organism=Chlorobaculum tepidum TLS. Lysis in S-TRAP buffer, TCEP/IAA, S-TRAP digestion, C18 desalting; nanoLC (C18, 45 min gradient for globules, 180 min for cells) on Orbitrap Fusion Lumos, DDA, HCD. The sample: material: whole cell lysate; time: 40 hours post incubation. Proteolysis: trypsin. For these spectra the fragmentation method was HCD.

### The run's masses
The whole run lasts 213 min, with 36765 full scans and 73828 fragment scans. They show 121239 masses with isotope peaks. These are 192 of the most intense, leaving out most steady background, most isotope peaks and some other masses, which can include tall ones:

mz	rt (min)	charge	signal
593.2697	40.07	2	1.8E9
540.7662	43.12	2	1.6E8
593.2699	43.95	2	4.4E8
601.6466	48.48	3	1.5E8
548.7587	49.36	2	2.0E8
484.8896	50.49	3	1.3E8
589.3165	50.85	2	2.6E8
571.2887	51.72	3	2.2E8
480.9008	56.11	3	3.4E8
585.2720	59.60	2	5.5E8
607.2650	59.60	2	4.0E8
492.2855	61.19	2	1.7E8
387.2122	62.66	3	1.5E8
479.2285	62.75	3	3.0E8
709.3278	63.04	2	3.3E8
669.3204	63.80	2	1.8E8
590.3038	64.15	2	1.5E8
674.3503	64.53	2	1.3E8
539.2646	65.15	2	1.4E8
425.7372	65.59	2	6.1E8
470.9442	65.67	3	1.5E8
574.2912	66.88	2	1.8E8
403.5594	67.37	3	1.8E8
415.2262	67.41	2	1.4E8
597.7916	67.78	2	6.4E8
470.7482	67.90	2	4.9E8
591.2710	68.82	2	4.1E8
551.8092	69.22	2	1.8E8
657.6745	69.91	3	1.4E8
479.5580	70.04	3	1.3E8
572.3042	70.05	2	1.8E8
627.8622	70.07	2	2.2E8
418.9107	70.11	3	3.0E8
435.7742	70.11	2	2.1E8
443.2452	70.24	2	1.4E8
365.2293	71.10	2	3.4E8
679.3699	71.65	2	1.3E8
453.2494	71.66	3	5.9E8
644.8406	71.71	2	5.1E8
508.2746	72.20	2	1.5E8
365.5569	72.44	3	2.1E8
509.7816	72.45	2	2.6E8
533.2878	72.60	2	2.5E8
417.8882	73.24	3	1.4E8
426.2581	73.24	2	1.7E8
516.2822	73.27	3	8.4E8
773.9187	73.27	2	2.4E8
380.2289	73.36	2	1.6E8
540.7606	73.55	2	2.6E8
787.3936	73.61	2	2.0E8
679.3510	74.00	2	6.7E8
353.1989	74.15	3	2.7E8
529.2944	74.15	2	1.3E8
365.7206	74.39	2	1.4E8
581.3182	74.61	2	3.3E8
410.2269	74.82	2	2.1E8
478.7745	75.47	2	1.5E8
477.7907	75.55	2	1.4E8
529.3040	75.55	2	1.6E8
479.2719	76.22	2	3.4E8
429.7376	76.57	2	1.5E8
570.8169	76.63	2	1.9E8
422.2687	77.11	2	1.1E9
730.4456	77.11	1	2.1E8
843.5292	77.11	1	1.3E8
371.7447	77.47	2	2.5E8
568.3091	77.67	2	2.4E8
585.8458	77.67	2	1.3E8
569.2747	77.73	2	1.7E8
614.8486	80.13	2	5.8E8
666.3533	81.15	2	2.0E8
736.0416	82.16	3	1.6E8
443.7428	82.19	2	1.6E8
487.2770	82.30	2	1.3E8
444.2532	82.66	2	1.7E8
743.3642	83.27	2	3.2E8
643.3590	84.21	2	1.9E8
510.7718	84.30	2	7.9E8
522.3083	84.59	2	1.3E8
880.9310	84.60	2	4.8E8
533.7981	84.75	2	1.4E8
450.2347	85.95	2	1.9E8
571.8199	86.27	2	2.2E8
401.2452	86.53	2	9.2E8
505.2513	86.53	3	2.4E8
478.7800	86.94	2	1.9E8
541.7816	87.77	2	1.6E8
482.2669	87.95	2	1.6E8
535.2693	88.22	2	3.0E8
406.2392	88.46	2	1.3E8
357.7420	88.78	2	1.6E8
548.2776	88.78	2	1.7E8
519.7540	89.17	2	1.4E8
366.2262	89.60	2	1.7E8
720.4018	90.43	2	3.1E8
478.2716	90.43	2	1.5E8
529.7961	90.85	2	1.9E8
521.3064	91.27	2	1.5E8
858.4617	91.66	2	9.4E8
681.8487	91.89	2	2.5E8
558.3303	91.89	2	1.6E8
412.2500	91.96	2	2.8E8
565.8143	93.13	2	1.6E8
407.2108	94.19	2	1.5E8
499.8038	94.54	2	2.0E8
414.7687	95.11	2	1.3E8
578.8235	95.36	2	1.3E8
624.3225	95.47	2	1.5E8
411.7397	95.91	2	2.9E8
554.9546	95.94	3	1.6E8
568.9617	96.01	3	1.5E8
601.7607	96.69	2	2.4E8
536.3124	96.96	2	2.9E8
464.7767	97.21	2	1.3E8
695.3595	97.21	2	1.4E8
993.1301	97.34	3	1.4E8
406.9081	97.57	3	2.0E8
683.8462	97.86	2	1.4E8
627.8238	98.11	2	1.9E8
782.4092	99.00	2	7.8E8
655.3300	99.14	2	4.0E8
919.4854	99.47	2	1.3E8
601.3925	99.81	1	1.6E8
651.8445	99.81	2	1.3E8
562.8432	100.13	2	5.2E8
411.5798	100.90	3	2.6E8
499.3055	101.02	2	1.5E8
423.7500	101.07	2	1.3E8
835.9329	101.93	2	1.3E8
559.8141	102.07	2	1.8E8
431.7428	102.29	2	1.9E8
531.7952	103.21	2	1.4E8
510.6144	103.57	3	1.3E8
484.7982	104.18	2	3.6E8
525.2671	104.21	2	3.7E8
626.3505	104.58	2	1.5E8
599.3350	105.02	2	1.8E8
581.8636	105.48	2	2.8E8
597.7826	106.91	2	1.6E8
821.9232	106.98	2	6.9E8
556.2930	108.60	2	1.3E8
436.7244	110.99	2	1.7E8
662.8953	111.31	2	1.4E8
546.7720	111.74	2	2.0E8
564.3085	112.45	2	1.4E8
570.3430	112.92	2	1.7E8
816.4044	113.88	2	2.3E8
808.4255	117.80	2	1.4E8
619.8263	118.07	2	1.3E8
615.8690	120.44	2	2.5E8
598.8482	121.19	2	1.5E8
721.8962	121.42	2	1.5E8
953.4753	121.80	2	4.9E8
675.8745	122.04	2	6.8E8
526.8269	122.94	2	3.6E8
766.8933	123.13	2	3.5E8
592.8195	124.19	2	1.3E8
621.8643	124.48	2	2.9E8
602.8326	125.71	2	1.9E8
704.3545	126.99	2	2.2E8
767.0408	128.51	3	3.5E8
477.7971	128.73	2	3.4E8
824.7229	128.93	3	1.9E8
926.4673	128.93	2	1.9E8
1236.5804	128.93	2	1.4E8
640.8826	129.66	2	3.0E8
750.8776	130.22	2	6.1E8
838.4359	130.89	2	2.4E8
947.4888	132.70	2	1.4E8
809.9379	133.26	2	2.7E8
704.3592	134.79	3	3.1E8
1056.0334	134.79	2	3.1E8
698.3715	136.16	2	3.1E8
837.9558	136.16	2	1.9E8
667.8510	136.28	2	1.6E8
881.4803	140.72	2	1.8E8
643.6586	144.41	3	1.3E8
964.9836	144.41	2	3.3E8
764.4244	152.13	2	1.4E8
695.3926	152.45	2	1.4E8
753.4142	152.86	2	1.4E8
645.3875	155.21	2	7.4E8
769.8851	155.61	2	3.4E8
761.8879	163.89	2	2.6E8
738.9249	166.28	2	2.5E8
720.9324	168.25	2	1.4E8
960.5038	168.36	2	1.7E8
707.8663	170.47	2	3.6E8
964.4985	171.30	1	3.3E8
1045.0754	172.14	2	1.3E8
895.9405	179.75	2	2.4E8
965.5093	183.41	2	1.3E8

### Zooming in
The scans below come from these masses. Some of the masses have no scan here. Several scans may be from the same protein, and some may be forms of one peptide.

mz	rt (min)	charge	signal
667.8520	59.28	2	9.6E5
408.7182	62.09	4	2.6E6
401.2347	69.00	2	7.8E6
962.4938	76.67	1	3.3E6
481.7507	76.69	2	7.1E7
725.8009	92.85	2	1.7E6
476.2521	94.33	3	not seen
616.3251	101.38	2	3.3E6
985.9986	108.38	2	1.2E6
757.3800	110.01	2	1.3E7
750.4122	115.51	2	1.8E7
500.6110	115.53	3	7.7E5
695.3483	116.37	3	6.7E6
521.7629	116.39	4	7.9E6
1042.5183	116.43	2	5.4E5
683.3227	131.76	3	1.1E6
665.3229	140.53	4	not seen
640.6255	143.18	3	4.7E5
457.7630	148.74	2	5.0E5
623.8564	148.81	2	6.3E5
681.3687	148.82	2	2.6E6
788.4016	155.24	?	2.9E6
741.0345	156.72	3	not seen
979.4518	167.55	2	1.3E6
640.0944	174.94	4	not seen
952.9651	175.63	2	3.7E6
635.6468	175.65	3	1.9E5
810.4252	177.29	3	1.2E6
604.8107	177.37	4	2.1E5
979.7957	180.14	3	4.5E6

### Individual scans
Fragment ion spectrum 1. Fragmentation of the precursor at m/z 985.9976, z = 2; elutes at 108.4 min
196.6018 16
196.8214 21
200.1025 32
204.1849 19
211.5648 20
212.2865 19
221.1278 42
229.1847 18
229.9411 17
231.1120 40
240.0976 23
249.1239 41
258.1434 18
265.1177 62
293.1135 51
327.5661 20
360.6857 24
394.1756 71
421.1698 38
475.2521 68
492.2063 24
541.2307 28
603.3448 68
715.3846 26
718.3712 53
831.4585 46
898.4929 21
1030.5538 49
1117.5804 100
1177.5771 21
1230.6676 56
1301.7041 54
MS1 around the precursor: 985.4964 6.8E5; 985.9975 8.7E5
Interpretation: FTYEQALSAQIDKAQEK picked at isotope +1
Confidence: confident
Explained peaks:
  200.1025 QA internal
  221.1278 a2
  231.1120 b2-H2O
  249.1239 b2
  258.1434 y2-H2O
  265.1177 TY internal
  293.1135 YE internal
  394.1756 b3-H2O
  421.1698 YEQ internal
  475.2521 y4
  492.2063 YEQA internal
  541.2307 b4
  603.3448 y5
  715.3846 y13 2+
  718.3712 y6
  831.4585 y7
  1030.5538 y9
  1117.5804 y10
  1230.6676 y11
  1301.7041 y12

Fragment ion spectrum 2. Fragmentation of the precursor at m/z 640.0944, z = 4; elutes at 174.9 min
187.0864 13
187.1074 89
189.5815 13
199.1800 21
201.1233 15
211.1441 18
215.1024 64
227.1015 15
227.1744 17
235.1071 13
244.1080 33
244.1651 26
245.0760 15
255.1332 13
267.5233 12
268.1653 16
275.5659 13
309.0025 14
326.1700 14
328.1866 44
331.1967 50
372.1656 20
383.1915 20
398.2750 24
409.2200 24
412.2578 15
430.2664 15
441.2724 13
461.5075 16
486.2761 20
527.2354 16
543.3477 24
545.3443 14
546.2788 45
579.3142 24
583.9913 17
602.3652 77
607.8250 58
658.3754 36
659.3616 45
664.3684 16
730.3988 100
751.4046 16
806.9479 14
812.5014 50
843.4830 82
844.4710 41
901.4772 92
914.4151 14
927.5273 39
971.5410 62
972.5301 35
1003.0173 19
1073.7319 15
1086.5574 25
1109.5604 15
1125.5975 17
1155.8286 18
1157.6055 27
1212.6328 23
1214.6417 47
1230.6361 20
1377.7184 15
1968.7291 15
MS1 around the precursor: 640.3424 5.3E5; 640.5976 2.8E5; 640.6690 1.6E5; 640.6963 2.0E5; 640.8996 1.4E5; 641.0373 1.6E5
Interpretation: KGIVFGPLDESSIGWQIALHAYR
Confidence: confident
Explained peaks:
  201.1233 SI internal
  211.1441 PL internal
  235.1071 AY internal
  244.1080 GW internal
  245.0760 DE internal
  268.1653 GPL internal
  326.1700 PLD internal
  372.1656 GWQ internal
  383.1915 GPLD internal
  398.2750 b4
  409.2200 y3
  486.2761 y8 2+
  545.3443 b5
  546.2788 y4
  579.3142 y9 2+
  602.3652 b6
  607.8250 y10 2+
  659.3616 y5
  664.3684 y11 2+
  730.3988 y6
  751.4046 y13 2+
  812.5014 b8
  843.4830 y7
  927.5273 b9
  971.5410 y8
  1125.5975 b11-H2O
  1212.6328 b12-H2O
  1214.6417 y10
  1230.6361 b12

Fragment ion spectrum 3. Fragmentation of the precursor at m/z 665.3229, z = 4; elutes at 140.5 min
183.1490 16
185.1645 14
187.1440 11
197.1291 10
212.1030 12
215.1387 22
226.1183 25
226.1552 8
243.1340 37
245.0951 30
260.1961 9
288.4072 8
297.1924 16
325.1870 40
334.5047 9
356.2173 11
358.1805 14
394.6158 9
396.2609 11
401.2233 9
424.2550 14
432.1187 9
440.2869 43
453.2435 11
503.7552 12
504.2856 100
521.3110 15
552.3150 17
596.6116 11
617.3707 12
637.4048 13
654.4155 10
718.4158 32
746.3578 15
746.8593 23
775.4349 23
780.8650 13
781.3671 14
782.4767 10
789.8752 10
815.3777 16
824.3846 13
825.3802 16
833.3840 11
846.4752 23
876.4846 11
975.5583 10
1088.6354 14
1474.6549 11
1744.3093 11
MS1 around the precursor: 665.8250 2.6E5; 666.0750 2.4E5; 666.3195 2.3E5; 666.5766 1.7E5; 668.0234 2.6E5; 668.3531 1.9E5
Interpretation: KVTMQNLFHDGGYSSM[+15.9949]GATIPM[+15.9949]IK
Confidence: probable
Explained peaks:
  260.1961 y2
  358.1805 IPM[+15.9949] internal
  440.2869 y4-CH4SO
  504.2856 y4
  617.3707 y5
  654.4155 y6-CH4SO
  718.4158 y6
  746.3578 b13 2+
  746.8593 b13 2+ isotope
  780.8650 b14-H2O 2+
  781.3671 b14-NH3 2+
  782.4767 y8-CH4SO
  789.8752 b14 2+
  824.3846 b15-H2O 2+
  833.3840 b15 2+
  846.4752 y8

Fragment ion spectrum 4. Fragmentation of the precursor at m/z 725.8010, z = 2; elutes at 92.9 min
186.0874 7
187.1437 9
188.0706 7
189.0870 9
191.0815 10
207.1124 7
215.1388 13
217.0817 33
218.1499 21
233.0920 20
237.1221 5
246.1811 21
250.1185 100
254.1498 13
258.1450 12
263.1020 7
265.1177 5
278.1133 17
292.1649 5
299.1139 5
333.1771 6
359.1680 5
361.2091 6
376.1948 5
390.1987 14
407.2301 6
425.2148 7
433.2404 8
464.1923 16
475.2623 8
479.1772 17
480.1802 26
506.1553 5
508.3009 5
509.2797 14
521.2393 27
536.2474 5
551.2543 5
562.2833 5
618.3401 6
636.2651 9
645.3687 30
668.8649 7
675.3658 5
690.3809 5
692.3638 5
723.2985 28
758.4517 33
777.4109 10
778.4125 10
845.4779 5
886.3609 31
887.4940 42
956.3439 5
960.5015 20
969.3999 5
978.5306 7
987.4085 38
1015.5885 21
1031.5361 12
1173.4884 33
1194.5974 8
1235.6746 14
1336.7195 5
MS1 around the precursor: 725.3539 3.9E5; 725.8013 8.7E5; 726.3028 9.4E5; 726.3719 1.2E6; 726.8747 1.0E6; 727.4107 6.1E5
Interpretation: NYWTYSDMGDAK
Confidence: confident
Explained peaks:
  218.1499 y2
  250.1185 a2
  278.1133 b2
  333.1771 y3
  390.1987 y4
  464.1923 b3
  521.2393 y5
  636.2651 y6
  723.2985 y7
  886.3609 y8
  969.3999 y9-H2O
  987.4085 y9
  1173.4884 y10

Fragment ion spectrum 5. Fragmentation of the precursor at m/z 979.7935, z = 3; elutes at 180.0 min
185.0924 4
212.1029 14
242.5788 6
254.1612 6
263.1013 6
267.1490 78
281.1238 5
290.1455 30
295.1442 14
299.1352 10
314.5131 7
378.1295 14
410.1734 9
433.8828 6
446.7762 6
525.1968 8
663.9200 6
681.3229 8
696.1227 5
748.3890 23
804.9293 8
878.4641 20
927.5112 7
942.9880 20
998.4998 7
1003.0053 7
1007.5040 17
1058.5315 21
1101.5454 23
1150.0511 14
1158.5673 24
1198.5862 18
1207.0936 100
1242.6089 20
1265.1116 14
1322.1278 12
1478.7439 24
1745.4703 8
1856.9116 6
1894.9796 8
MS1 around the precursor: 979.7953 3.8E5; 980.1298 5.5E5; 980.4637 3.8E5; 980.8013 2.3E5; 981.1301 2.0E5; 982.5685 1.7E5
Interpretation: FFDDPNSTEEFLPRPFGIFYVEDR
Confidence: confident
Explained peaks:
  212.1029 PN internal
  254.1612 PR internal
  263.1013 FD internal
  267.1490 a2
  281.1238 PNS-H2O internal
  290.1455 y2
  295.1442 b2
  299.1352 PNS internal
  378.1295 FDD internal
  410.1734 b3
  525.1968 b4
  681.3229 y5
  748.3890 y12 2+
  804.9293 y13 2+
  878.4641 y14 2+
  942.9880 y15 2+
  998.4998 y8
  1007.5040 y16 2+
  1101.5454 y18 2+
  1150.0511 y19-NH3 2+
  1158.5673 y19 2+
  1198.5862 y20-NH3 2+
  1207.0936 y20 2+
  1242.6089 y10
  1322.1278 y22 2+
  1478.7439 y12-NH3

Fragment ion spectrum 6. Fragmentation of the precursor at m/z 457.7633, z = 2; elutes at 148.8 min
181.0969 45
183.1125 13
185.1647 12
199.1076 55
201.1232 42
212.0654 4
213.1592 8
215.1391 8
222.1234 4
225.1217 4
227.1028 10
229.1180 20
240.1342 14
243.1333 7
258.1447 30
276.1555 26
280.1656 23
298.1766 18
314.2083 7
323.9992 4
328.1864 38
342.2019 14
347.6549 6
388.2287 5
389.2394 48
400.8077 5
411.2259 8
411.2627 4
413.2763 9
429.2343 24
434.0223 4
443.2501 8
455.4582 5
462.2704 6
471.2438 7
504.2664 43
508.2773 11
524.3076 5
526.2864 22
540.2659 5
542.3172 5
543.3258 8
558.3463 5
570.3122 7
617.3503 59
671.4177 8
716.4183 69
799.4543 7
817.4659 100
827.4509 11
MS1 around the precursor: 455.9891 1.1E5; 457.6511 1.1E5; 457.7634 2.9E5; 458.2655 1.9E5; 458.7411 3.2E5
Interpretation: PTVIDLEK
Confidence: confident
Explained peaks:
  181.0969 b2-H2O
  183.1125 TV-H2O internal
  185.1647 VI-CO internal
  199.1076 b2
  201.1232 TV internal
  213.1592 VI internal
  215.1391 LE-CO internal
  225.1217 LE-H2O internal
  229.1180 ID internal
  243.1333 LE internal
  258.1447 y2-H2O
  276.1555 y2
  280.1656 b3-H2O
  298.1766 b3
  314.2083 TVI internal
  328.1864 VID internal
  342.2019 IDL internal
  389.2394 y3
  411.2627 b4
  429.2343 TVID internal
  471.2438 IDLE internal
  504.2664 y4
  508.2773 b5-H2O
  526.2864 b5
  617.3503 y5
  716.4183 y6
  799.4543 y7-H2O
  817.4659 y7

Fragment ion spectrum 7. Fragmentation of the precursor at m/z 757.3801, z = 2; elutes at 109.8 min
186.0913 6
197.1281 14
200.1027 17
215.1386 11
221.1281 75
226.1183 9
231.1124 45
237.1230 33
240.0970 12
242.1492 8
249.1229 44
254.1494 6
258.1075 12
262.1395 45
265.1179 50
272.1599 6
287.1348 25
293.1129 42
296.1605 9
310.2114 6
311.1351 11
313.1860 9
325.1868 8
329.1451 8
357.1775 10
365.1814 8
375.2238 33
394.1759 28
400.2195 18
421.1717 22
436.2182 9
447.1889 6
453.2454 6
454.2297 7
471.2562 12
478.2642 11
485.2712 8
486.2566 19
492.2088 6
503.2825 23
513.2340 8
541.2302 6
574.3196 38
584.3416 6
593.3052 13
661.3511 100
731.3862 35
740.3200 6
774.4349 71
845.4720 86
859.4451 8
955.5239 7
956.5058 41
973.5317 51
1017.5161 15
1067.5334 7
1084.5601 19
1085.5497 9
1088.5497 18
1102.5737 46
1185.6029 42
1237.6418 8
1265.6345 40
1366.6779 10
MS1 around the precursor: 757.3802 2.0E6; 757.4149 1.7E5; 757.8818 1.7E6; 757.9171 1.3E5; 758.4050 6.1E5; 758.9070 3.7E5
Interpretation: FTYEQALSAQIDK
Confidence: confident
Explained peaks:
  200.1027 QA internal
  221.1281 a2
  231.1124 b2-H2O
  237.1230 TY-CO internal
  240.0970 EQ-H2O internal
  242.1492 QI internal
  249.1229 b2
  254.1494 ALS-H2O internal
  258.1075 EQ internal
  262.1395 y2
  265.1179 TY internal
  272.1599 ALS internal
  287.1348 SAQ internal
  293.1129 YE internal
  311.1351 EQA-H2O internal
  313.1860 QAL internal
  329.1451 EQA internal
  357.1775 QID internal
  375.2238 y3
  394.1759 b3-H2O
  400.2195 QALS internal
  421.1717 YEQ internal
  478.2642 y9-H2O 2+
  485.2712 y4-H2O
  486.2566 y4-NH3
  492.2088 YEQA internal
  503.2825 y4
  513.2340 a4
  541.2302 b4
  574.3196 y5
  661.3511 y6
  740.3200 b6
  774.4349 y7
  845.4720 y8
  955.5239 y9-H2O
  956.5058 y9-NH3
  973.5317 y9
  1084.5601 y10-H2O
  1085.5497 y10-NH3
  1102.5737 y10
  1265.6345 y11
  1366.6779 y12

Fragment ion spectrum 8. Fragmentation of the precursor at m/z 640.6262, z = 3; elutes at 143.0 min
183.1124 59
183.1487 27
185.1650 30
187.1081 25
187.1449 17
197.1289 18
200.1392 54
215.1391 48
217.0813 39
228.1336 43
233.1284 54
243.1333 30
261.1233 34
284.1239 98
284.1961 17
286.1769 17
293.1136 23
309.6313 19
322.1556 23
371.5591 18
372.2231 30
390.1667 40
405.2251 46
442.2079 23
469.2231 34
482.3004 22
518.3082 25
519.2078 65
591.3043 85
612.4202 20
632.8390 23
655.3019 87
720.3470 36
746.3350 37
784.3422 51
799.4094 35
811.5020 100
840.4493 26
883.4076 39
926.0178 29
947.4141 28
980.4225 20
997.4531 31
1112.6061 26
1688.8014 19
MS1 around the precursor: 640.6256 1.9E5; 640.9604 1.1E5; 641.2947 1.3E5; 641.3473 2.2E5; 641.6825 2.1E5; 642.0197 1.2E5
Interpretation: QVPYEELNYEWFM[+15.9949]R
Confidence: confident
Explained peaks:
  200.1392 a2
  228.1336 b2
  322.1556 y2
  390.1667 PYE internal
  405.2251 y3-CH4SO
  469.2231 y3
  519.2078 PYEE internal
  591.3043 y4-CH4SO
  655.3019 y4
  720.3470 y5-CH4SO
  746.3350 b6
  784.3422 y5
  883.4076 y6-CH4SO
  947.4141 y6
  997.4531 y7-CH4SO

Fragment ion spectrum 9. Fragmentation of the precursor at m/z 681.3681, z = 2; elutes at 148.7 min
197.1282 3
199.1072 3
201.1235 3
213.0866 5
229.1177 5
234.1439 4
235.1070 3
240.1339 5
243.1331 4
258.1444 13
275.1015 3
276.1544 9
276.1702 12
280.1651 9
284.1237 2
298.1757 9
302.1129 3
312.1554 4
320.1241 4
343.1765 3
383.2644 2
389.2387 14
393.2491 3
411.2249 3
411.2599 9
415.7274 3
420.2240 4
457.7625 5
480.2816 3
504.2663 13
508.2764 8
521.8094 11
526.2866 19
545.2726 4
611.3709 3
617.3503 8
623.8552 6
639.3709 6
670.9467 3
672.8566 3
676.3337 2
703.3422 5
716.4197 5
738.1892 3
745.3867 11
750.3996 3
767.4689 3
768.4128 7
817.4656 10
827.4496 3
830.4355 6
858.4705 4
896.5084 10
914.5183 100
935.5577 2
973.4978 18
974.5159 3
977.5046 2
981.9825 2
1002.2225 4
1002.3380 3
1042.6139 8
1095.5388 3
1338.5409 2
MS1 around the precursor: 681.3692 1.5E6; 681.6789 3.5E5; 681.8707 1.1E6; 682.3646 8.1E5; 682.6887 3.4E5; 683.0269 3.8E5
Relative to scan 6, the neutral mass is about 447.21 Da heavier. Shared peaks include scan 6's y2, y3, y4, y5, y6 and y7. Moved by the same mass: that scan's b3 to 745.3867 (b7 here), b4 to 858.4705 (b8 here), b5 to 973.4978 (b9 here).
Interpretation: DGFKPTVIDLEK
Confidence: confident
Explained peaks:
  199.1072 PT internal
  201.1235 TV internal
  229.1177 ID internal
  243.1331 LE internal
  258.1444 y2-H2O
  276.1544 y2
  276.1702 FK internal
  280.1651 PTV-H2O internal
  298.1757 PTV internal
  302.1129 b3-H2O
  320.1241 b3
  389.2387 y3
  411.2599 PTVI internal
  457.7625 y8 2+
  504.2663 y4
  521.8094 y9 2+
  526.2866 PTVID internal
  545.2726 b5
  617.3503 y5
  623.8552 y11 2+
  639.3709 PTVIDL internal
  672.8566 precursor-NH3 2+
  716.4197 y6
  745.3867 b7
  817.4656 y7
  858.4705 b8
  896.5084 y8-H2O
  914.5183 y8
  973.4978 b9
  1042.6139 y9

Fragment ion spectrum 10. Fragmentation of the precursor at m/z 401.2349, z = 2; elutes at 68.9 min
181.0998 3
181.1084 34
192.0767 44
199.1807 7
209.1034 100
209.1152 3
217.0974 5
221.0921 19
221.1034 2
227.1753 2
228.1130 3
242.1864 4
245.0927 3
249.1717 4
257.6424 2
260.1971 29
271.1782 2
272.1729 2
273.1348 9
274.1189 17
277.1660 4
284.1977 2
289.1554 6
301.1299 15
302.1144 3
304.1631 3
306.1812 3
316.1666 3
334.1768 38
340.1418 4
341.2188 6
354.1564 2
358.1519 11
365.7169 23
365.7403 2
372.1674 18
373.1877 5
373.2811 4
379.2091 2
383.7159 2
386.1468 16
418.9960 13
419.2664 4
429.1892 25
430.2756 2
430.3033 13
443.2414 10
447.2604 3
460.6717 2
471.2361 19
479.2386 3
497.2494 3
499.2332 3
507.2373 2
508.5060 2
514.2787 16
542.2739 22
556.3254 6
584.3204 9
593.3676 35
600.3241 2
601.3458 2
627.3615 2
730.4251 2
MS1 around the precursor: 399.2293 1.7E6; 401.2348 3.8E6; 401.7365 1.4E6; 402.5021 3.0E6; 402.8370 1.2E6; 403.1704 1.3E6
Interpretation: AHYGLLK
Confidence: confident
Explained peaks:
  181.1084 a2
  199.1807 LL-CO internal
  209.1034 b2
  221.0921 YG internal
  227.1753 LL internal
  242.1864 y2-H2O
  260.1971 y2
  273.1348 HY-CO internal
  284.1977 GLL internal
  301.1299 HY internal
  334.1768 YGL internal
  354.1564 b3-H2O
  358.1519 HYG internal
  365.7169 y6 2+
  372.1674 b3
  373.2811 y3
  429.1892 b4
  430.3033 y4
  447.2604 YGLL internal
  471.2361 HYGL internal
  514.2787 a5
  542.2739 b5
  593.3676 y5
  730.4251 y6

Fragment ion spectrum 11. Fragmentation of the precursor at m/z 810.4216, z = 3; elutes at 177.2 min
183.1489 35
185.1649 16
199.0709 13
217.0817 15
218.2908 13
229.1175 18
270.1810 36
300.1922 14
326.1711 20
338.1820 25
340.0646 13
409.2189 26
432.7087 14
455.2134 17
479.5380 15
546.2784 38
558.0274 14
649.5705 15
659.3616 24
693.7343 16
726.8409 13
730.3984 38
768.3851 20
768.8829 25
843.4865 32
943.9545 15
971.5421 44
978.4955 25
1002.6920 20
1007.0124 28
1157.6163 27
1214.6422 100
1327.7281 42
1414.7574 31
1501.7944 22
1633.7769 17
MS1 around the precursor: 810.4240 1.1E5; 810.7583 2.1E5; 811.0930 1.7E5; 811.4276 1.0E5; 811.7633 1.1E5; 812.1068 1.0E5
Relative to scan 2, this peptide measures about 128.11 Da lighter. Recurring here: that scan's y3, y4, y5, y6, y7, y8 and y10.
Interpretation: GIVFGPLDESSIGWQIALHAYR
Confidence: confident
Explained peaks:
  199.0709 ES-H2O internal
  217.0817 ES internal
  229.1175 LD internal
  270.1810 b3
  326.1711 PLD internal
  338.1820 y2
  409.2189 y3
  455.2134 PLDE internal
  546.2784 y4
  659.3616 y5
  730.3984 y6
  843.4865 y7
  971.5421 y8
  978.4955 y17 2+
  1007.0124 y18 2+
  1157.6163 y9
  1214.6422 y10
  1327.7281 y11
  1414.7574 y12
  1501.7944 y13

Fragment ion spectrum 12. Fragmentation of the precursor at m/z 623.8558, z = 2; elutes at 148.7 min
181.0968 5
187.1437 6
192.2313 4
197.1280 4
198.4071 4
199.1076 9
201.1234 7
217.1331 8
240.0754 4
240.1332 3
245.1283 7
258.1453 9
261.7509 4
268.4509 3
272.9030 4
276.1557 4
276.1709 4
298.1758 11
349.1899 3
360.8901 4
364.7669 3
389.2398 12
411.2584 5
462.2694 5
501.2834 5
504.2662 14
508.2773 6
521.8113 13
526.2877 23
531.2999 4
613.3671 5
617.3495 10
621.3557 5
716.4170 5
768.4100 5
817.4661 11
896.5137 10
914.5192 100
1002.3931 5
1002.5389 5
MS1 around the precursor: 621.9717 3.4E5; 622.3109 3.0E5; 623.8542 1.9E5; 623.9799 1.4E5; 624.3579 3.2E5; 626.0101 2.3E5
Against scan 9, the neutral mass is about 115.02 Da lighter. The two peak together, so the shorter may have broken off the longer in the ion source. Recurring here: scan 9's y2, y3, y4, y5, y6, y7, y8 and y9 2+.
Interpretation: GFKPTVIDLEK
Confidence: confident
Explained peaks:
  181.0968 PT-H2O internal
  199.1076 PT internal
  201.1234 TV internal
  258.1453 y2-H2O
  276.1557 y2
  276.1709 FK internal
  298.1758 PTV internal
  389.2398 y3
  411.2584 PTVI internal
  504.2662 y4
  521.8113 y9 2+
  526.2877 PTVID internal
  617.3495 y5
  716.4170 y6
  817.4661 y7
  896.5137 y8-H2O
  914.5192 y8

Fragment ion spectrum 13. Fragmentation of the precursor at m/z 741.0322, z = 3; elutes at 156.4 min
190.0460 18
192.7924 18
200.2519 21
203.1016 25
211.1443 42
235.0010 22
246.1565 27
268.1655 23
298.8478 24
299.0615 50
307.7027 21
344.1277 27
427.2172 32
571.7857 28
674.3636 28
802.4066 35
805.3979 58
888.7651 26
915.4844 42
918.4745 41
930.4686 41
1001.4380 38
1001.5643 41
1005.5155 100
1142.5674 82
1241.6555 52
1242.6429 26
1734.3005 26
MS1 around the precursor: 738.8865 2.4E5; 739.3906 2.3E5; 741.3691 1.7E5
Interpretation: ETMGSVDFIVHSIGMSQNIR
Confidence: probable
Explained peaks:
  203.1016 a2
  344.1277 b3-H2O
  571.7857 y10 2+
  805.3979 y7
  918.4745 y8
  930.4686 y17 2+
  1005.5155 y9
  1142.5674 y10
  1241.6555 y11

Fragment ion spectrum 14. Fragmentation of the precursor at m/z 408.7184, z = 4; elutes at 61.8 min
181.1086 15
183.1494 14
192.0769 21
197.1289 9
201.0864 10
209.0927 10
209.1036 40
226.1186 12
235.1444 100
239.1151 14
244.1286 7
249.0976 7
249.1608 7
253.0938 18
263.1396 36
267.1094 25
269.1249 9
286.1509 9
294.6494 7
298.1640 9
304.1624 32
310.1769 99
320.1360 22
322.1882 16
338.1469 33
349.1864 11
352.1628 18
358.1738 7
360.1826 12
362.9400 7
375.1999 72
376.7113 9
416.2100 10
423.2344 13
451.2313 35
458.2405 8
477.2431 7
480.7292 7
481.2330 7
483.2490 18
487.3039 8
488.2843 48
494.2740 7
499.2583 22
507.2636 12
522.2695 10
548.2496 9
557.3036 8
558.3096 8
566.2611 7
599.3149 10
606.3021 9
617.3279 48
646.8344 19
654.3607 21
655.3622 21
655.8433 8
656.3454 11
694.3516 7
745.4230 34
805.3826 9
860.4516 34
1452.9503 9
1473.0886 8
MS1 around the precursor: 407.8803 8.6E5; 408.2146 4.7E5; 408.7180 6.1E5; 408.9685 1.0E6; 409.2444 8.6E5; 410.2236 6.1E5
Interpretation: LAHEALHDKELAER
Confidence: confident
Explained peaks:
  226.1186 b4 2+
  286.1509 y2-H2O
  304.1624 y2
  320.1360 AHE-H2O internal
  322.1882 b3
  338.1469 AHE internal
  358.1738 y3-NH3
  375.1999 y3
  423.2344 a4
  451.2313 b4
  483.2490 y12 3+
  488.2843 y4
  494.2740 a5
  499.2583 y8 2+
  522.2695 b5
  599.3149 y5-H2O
  617.3279 y5
  646.8344 y11-H2O 2+
  655.8433 y11 2+
  656.3454 b12-NH3 2+
  745.4230 y6
  860.4516 y7

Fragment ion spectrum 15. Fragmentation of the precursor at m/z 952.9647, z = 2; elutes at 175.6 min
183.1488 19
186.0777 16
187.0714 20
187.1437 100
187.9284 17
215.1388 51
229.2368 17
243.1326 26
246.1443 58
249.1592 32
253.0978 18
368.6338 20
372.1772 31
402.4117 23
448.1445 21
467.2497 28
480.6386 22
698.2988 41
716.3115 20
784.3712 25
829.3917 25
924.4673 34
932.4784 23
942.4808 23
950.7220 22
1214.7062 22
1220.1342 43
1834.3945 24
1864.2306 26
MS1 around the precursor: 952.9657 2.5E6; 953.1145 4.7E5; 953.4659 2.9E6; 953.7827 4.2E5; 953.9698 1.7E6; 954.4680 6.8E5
Interpretation: GEGTLEELLAGNSTWTIN
Confidence: probable
Explained peaks:
  187.0714 b2
  246.1443 y2
  372.1772 LEE internal
  698.2988 b7-H2O
  716.3115 b7
  829.3917 b8
  924.4673 b9-H2O
  942.4808 b9

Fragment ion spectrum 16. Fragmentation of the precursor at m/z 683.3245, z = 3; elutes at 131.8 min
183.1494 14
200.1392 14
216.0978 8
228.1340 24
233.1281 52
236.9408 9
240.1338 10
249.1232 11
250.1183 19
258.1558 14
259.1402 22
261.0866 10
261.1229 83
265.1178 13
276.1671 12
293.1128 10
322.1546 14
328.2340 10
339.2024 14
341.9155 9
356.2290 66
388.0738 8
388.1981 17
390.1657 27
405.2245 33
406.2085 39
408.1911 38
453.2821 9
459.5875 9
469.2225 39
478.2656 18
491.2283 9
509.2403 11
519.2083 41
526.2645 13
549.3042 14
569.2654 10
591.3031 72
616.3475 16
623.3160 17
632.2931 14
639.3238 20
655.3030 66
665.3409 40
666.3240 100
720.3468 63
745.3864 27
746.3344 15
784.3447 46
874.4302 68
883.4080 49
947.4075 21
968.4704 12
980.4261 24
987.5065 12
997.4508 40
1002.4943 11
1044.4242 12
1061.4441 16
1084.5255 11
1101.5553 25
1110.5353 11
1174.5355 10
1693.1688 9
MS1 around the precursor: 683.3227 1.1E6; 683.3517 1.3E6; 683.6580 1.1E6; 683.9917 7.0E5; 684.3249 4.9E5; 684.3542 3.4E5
Relative to scan 8, the neutral mass is about 128.09 Da heavier. Shared peaks include scan 8's y2, y3, y4, y5 and y6. Shifted by that mass: scan 8's b2 to 356.2290 (b3 here), b6 to 874.4302 (b7 here).
Interpretation: KQVPYEELNYEWFM[+15.9949]R
Confidence: confident
Explained peaks:
  240.1338 b2-NH3
  258.1558 y2-CH4SO
  322.1546 y2
  328.2340 a3
  339.2024 b3-NH3
  356.2290 b3
  390.1657 PYE internal
  405.2245 y3-CH4SO
  453.2821 b4
  469.2225 y3
  519.2083 PYEE internal
  591.3031 y4-CH4SO
  616.3475 b5
  632.2931 PYEEL internal
  655.3030 y4
  720.3468 y5-CH4SO
  745.3864 b6
  746.3344 PYEELN internal
  784.3447 y5
  874.4302 b7
  883.4080 y6-CH4SO
  947.4075 y6
  987.5065 b8
  997.4508 y7-CH4SO
  1044.4242 y7-NH3
  1061.4441 y7
  1084.5255 b9-NH3
  1101.5553 b9
  1110.5353 y8-CH4SO
  1174.5355 y8

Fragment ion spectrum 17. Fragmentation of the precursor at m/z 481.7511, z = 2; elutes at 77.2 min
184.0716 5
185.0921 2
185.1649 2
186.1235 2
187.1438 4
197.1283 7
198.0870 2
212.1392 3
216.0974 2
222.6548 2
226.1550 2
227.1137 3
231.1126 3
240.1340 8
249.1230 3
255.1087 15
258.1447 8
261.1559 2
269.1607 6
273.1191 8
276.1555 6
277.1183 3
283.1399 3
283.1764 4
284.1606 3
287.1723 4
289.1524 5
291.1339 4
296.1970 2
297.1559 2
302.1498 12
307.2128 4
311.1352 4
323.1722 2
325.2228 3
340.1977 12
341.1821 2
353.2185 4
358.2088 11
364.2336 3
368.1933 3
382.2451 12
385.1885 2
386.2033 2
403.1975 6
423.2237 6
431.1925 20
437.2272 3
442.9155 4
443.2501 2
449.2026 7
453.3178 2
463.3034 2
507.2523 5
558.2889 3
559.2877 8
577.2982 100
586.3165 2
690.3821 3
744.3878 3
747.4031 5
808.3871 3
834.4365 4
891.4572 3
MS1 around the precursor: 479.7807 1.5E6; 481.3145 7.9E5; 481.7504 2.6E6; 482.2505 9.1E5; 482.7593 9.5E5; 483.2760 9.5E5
Interpretation: AGSGIPGFEK
Confidence: confident
Explained peaks:
  198.0870 b3-H2O
  216.0974 b3
  249.1230 FE-CO internal
  255.1087 b4-H2O
  258.1447 y2-H2O
  273.1191 b4
  276.1555 y2
  277.1183 FE internal
  289.1524 y5 2+
  302.1498 PGF internal
  358.2088 a5
  368.1933 b5-H2O
  386.2033 b5
  423.2237 y3
  431.1925 PGFE internal
  437.2272 y9-H2O 2+
  559.2877 y5-H2O
  577.2982 y5
  690.3821 y6
  747.4031 y7
  834.4365 y8
  891.4572 y9

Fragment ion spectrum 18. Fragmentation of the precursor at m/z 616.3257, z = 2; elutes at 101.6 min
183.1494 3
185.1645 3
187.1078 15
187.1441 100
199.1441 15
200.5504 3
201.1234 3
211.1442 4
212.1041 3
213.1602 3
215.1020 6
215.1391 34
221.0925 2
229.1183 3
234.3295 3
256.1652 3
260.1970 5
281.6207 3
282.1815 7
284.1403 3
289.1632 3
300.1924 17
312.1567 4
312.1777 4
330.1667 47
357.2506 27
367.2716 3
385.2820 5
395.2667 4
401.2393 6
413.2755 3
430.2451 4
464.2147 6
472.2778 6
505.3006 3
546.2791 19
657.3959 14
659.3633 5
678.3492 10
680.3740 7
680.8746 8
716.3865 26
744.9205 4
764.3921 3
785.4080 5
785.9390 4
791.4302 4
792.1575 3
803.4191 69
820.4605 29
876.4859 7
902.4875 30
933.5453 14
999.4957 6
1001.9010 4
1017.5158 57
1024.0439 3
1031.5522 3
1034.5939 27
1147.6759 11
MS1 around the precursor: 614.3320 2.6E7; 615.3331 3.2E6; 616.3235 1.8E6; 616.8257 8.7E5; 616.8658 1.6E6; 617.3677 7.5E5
Interpretation: TLDVSGISFHR
Confidence: confident
Explained peaks:
  187.1078 VS internal
  187.1441 a2
  201.1234 IS internal
  215.1020 DV internal
  215.1391 b2
  229.1183 LD internal
  312.1567 b3-H2O
  312.1777 y2
  330.1667 b3
  546.2791 y4
  659.3633 y5
  716.3865 y6
  785.4080 y7-H2O
  803.4191 y7
  902.4875 y8
  999.4957 y9-H2O
  1017.5158 y9

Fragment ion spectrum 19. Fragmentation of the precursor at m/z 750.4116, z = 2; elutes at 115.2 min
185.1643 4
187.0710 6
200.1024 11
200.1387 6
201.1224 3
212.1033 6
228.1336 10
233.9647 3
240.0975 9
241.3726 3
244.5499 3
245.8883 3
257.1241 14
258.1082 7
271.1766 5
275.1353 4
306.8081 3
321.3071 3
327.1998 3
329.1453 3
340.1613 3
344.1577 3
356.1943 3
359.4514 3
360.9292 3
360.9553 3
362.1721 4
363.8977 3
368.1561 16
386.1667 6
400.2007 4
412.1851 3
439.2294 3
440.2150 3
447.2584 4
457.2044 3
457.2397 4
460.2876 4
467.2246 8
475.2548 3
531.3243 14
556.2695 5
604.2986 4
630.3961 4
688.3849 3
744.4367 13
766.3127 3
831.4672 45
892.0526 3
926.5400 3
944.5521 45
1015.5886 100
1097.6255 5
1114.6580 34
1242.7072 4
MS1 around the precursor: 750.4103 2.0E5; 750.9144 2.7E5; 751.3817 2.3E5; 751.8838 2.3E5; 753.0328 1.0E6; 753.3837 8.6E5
Interpretation: EGAQVALSNVATAIR
Confidence: confident
Explained peaks:
  187.0710 b2
  200.1024 AQ internal
  200.1387 QV-CO internal
  201.1224 LS internal
  228.1336 QV internal
  240.0975 b3-H2O
  257.1241 GAQ internal
  258.1082 b3
  271.1766 y2-NH3
  356.1943 GAQV internal
  368.1561 b4-H2O
  386.1667 b4
  460.2876 y4
  467.2246 b5-H2O
  531.3243 y5
  556.2695 b6
  630.3961 y6
  744.4367 y7
  831.4672 y8
  926.5400 y9-H2O
  944.5521 y9
  1015.5886 y10
  1097.6255 y11-NH3
  1114.6580 y11
  1242.7072 y12

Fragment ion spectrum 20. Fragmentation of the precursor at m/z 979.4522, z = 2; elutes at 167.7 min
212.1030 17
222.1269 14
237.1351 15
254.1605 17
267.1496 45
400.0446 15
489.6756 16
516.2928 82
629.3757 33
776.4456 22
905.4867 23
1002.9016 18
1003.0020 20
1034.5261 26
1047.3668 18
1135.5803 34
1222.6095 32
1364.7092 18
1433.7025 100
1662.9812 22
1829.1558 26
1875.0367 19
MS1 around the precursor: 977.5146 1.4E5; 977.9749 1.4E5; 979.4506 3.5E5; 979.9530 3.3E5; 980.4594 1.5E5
Interpretation: FFDDPNSTEEFLPRPF
Confidence: confident
Explained peaks:
  212.1030 PN internal
  254.1605 PR internal
  267.1496 a2
  516.2928 y4
  629.3757 y5
  776.4456 y6
  905.4867 y7
  1034.5261 y8
  1135.5803 y9
  1222.6095 y10
  1433.7025 y12

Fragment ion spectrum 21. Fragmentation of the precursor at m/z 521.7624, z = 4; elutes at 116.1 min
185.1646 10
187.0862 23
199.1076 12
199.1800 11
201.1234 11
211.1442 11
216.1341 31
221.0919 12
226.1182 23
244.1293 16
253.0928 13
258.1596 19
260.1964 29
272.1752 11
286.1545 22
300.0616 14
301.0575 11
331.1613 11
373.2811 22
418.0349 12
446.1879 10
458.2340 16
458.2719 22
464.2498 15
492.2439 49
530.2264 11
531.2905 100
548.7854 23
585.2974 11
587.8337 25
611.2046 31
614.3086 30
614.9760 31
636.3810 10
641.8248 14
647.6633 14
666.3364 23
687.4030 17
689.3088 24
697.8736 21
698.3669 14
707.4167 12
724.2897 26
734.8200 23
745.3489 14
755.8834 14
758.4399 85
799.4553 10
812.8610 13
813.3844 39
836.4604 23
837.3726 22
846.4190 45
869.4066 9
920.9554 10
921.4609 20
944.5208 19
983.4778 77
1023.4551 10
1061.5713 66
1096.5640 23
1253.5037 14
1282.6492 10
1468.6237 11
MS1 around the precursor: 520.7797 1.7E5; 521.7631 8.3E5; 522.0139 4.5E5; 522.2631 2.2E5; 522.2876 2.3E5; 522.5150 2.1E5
Interpretation: SGVSKDDLWIHDENDLIK
Confidence: confident
Explained peaks:
  216.1341 a3
  226.1182 b3-H2O
  244.1293 b3
  260.1964 y2
  331.1613 b4
  373.2811 y3
  446.1879 SKDD internal
  492.2439 y8 2+
  530.2264 DDLW internal
  548.7854 y9 2+
  585.2974 y14 3+
  614.3086 y15 3+
  641.8248 y10 2+
  666.3364 y17 3+
  689.3088 b7
  698.3669 y11 2+
  755.8834 y12 2+
  846.4190 y7
  920.9554 y15 2+
  921.4609 y15 2+ isotope
  983.4778 y8
  1096.5640 y9
  1282.6492 y10
Probably co-isolated: GIGYLPQEASVFRK [z=3] - y5 636.3810, y6 707.4167, y7 836.4604, y9 1061.5713

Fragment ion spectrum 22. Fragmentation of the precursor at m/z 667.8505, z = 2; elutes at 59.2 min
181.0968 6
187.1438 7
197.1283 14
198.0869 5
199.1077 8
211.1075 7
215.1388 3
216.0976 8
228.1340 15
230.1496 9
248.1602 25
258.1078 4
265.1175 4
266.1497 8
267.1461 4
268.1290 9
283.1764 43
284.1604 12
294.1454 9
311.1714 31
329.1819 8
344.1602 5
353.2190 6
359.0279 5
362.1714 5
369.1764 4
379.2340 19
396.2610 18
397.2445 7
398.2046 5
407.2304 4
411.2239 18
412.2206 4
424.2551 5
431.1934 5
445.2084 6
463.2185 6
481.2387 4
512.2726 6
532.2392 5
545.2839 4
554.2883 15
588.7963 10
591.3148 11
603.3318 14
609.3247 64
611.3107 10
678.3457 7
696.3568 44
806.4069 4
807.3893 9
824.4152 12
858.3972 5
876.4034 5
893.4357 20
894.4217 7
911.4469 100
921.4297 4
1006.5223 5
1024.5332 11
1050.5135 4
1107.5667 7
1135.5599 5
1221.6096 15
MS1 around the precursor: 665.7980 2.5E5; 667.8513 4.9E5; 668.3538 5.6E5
Interpretation: INT[-18.0106]ISQSPTYTK
Confidence: probable
Explained peaks:
  181.0968 PT-H2O internal
  197.1283 T[-18.0106]I internal
  198.0869 NT[-18.0106] internal
  199.1077 PT internal
  211.1075 b2-NH3
  216.0976 SQ internal
  228.1340 b2
  230.1496 y2-H2O
  248.1602 y2
  265.1175 TY internal
  266.1497 T[-18.0106]IS-H2O internal
  283.1764 a3
  284.1604 T[-18.0106]IS internal
  294.1454 b3-NH3
  311.1714 b3
  329.1819 ISQ internal
  344.1602 PTY-H2O internal
  362.1714 PTY internal
  396.2610 a4
  398.2046 NT[-18.0106]IS internal
  407.2304 b4-NH3
  411.2239 y3
  412.2206 T[-18.0106]ISQ internal
  424.2551 b4
  463.2185 PTYT internal
  512.2726 y4
  545.2839 y10-H2O 2+
  554.2883 y10 2+
  591.3148 y5-H2O
  609.3247 y5
  611.3107 y11 2+
  678.3457 y6-H2O
  696.3568 y6
  806.4069 b8-NH3
  807.3893 y7-NH3
  824.4152 y7
  893.4357 y8-H2O
  894.4217 y8-NH3
  911.4469 y8
  1006.5223 y9-H2O
  1024.5332 y9
  1107.5667 y10
  1221.6096 y11

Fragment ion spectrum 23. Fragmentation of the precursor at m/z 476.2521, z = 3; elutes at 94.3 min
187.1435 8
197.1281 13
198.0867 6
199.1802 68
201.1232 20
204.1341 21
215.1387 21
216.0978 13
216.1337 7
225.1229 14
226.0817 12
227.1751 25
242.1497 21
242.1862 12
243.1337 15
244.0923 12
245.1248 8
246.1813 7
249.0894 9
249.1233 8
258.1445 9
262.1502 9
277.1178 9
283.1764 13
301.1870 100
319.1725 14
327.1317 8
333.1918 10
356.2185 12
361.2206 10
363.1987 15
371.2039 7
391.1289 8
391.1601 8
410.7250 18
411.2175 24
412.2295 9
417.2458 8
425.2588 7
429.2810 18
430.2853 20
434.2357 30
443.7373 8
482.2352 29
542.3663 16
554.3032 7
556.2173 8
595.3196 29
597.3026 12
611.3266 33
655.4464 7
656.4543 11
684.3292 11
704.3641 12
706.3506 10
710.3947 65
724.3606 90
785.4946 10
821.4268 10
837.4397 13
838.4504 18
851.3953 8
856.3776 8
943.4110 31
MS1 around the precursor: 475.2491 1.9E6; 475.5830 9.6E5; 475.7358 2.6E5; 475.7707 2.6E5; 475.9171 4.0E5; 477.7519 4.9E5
Interpretation: no peptide assigned
Part of the spectrum fits: LLELYGSR [z=2] - b2 227.1751, y2 262.1502, y3 319.1725, b3 356.2185, y4 482.2352, y5 595.3196, y6 724.3606

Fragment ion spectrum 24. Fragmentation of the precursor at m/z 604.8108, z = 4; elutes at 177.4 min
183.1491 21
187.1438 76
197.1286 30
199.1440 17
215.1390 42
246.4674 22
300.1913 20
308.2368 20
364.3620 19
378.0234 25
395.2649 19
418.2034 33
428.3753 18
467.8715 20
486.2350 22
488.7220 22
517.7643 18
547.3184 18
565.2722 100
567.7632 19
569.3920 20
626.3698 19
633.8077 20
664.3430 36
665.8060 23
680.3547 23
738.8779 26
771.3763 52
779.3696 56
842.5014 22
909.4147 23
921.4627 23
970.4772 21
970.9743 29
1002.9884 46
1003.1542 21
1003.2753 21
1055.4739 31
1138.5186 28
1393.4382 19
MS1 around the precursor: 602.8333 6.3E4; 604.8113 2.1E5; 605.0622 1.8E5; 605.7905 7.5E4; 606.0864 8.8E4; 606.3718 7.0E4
Interpretation: unidentified

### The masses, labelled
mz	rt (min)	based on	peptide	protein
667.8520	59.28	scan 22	INT[-18.0106]ISQSPTYTK	fabI
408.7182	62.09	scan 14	LAHEALHDKELAER	fabI
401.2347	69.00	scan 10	AHYGLLK	fabI
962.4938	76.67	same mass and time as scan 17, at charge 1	AGSGIPGFEK	fabI
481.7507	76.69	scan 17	AGSGIPGFEK	fabI
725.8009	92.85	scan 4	NYWTYSDMGDAK	fabI
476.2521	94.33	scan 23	no label	-
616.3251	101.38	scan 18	TLDVSGISFHR	fabI
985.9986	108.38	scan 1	FTYEQALSAQIDKAQEK picked at isotope +1	Alpha oxoglutarate ferredoxin oxidoreductase, beta subunit (Q8KG08)
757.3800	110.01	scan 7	FTYEQALSAQIDK	Alpha oxoglutarate ferredoxin oxidoreductase, beta subunit (Q8KG08)
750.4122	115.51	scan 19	EGAQVALSNVATAIR	fabI
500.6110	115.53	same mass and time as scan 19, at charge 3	EGAQVALSNVATAIR	fabI
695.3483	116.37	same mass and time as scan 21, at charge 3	SGVSKDDLWIHDENDLIK	Alpha oxoglutarate ferredoxin oxidoreductase, beta subunit (Q8KG08)
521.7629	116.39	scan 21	SGVSKDDLWIHDENDLIK	Alpha oxoglutarate ferredoxin oxidoreductase, beta subunit (Q8KG08)
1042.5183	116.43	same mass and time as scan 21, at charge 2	SGVSKDDLWIHDENDLIK	Alpha oxoglutarate ferredoxin oxidoreductase, beta subunit (Q8KG08)
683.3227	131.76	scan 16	KQVPYEELNYEWFM[+15.9949]R	fabI
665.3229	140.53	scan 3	KVTMQNLFHDGGYSSM[+15.9949]GATIPM[+15.9949]IK	fabI
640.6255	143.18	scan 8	QVPYEELNYEWFM[+15.9949]R	fabI
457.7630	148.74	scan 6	PTVIDLEK	Alpha oxoglutarate ferredoxin oxidoreductase, beta subunit (Q8KG08)
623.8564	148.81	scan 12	GFKPTVIDLEK	Alpha oxoglutarate ferredoxin oxidoreductase, beta subunit (Q8KG08)
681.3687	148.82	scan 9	DGFKPTVIDLEK	Alpha oxoglutarate ferredoxin oxidoreductase, beta subunit (Q8KG08)
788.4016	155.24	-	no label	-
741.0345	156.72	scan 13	ETMGSVDFIVHSIGMSQNIR	fabI
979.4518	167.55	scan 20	FFDDPNSTEEFLPRPF	Alpha oxoglutarate ferredoxin oxidoreductase, beta subunit (Q8KG08)
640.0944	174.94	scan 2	KGIVFGPLDESSIGWQIALHAYR	fabI
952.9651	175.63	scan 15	GEGTLEELLAGNSTWTIN	Alpha oxoglutarate ferredoxin oxidoreductase, beta subunit (Q8KG08)
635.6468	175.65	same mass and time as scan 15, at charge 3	GEGTLEELLAGNSTWTIN	Alpha oxoglutarate ferredoxin oxidoreductase, beta subunit (Q8KG08)
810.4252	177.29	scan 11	GIVFGPLDESSIGWQIALHAYR	fabI
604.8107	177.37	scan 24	no label	-
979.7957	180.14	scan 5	FFDDPNSTEEFLPRPFGIFYVEDR	Alpha oxoglutarate ferredoxin oxidoreductase, beta subunit (Q8KG08)

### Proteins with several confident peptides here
- Scans 1, 5, 6, 7, 9, 12, 15, 20 and 21: 9 peptides of Alpha oxoglutarate ferredoxin oxidoreductase, beta subunit (CT0162, Q8KG08). These scans cover residues 248-277 and 284-342 of its 342 residues.
- Scans 2, 3, 4, 8, 10, 11, 13, 14, 16, 17, 18, 19 and 22: 13 peptides of Enoyl-[acyl-carrier-protein] reductase [NADH] (fabI, Q8KFH6). These scans cover residues 5-11, 14-51, 87-132, 160-171, 192-213 and 246-283 of its 293 residues.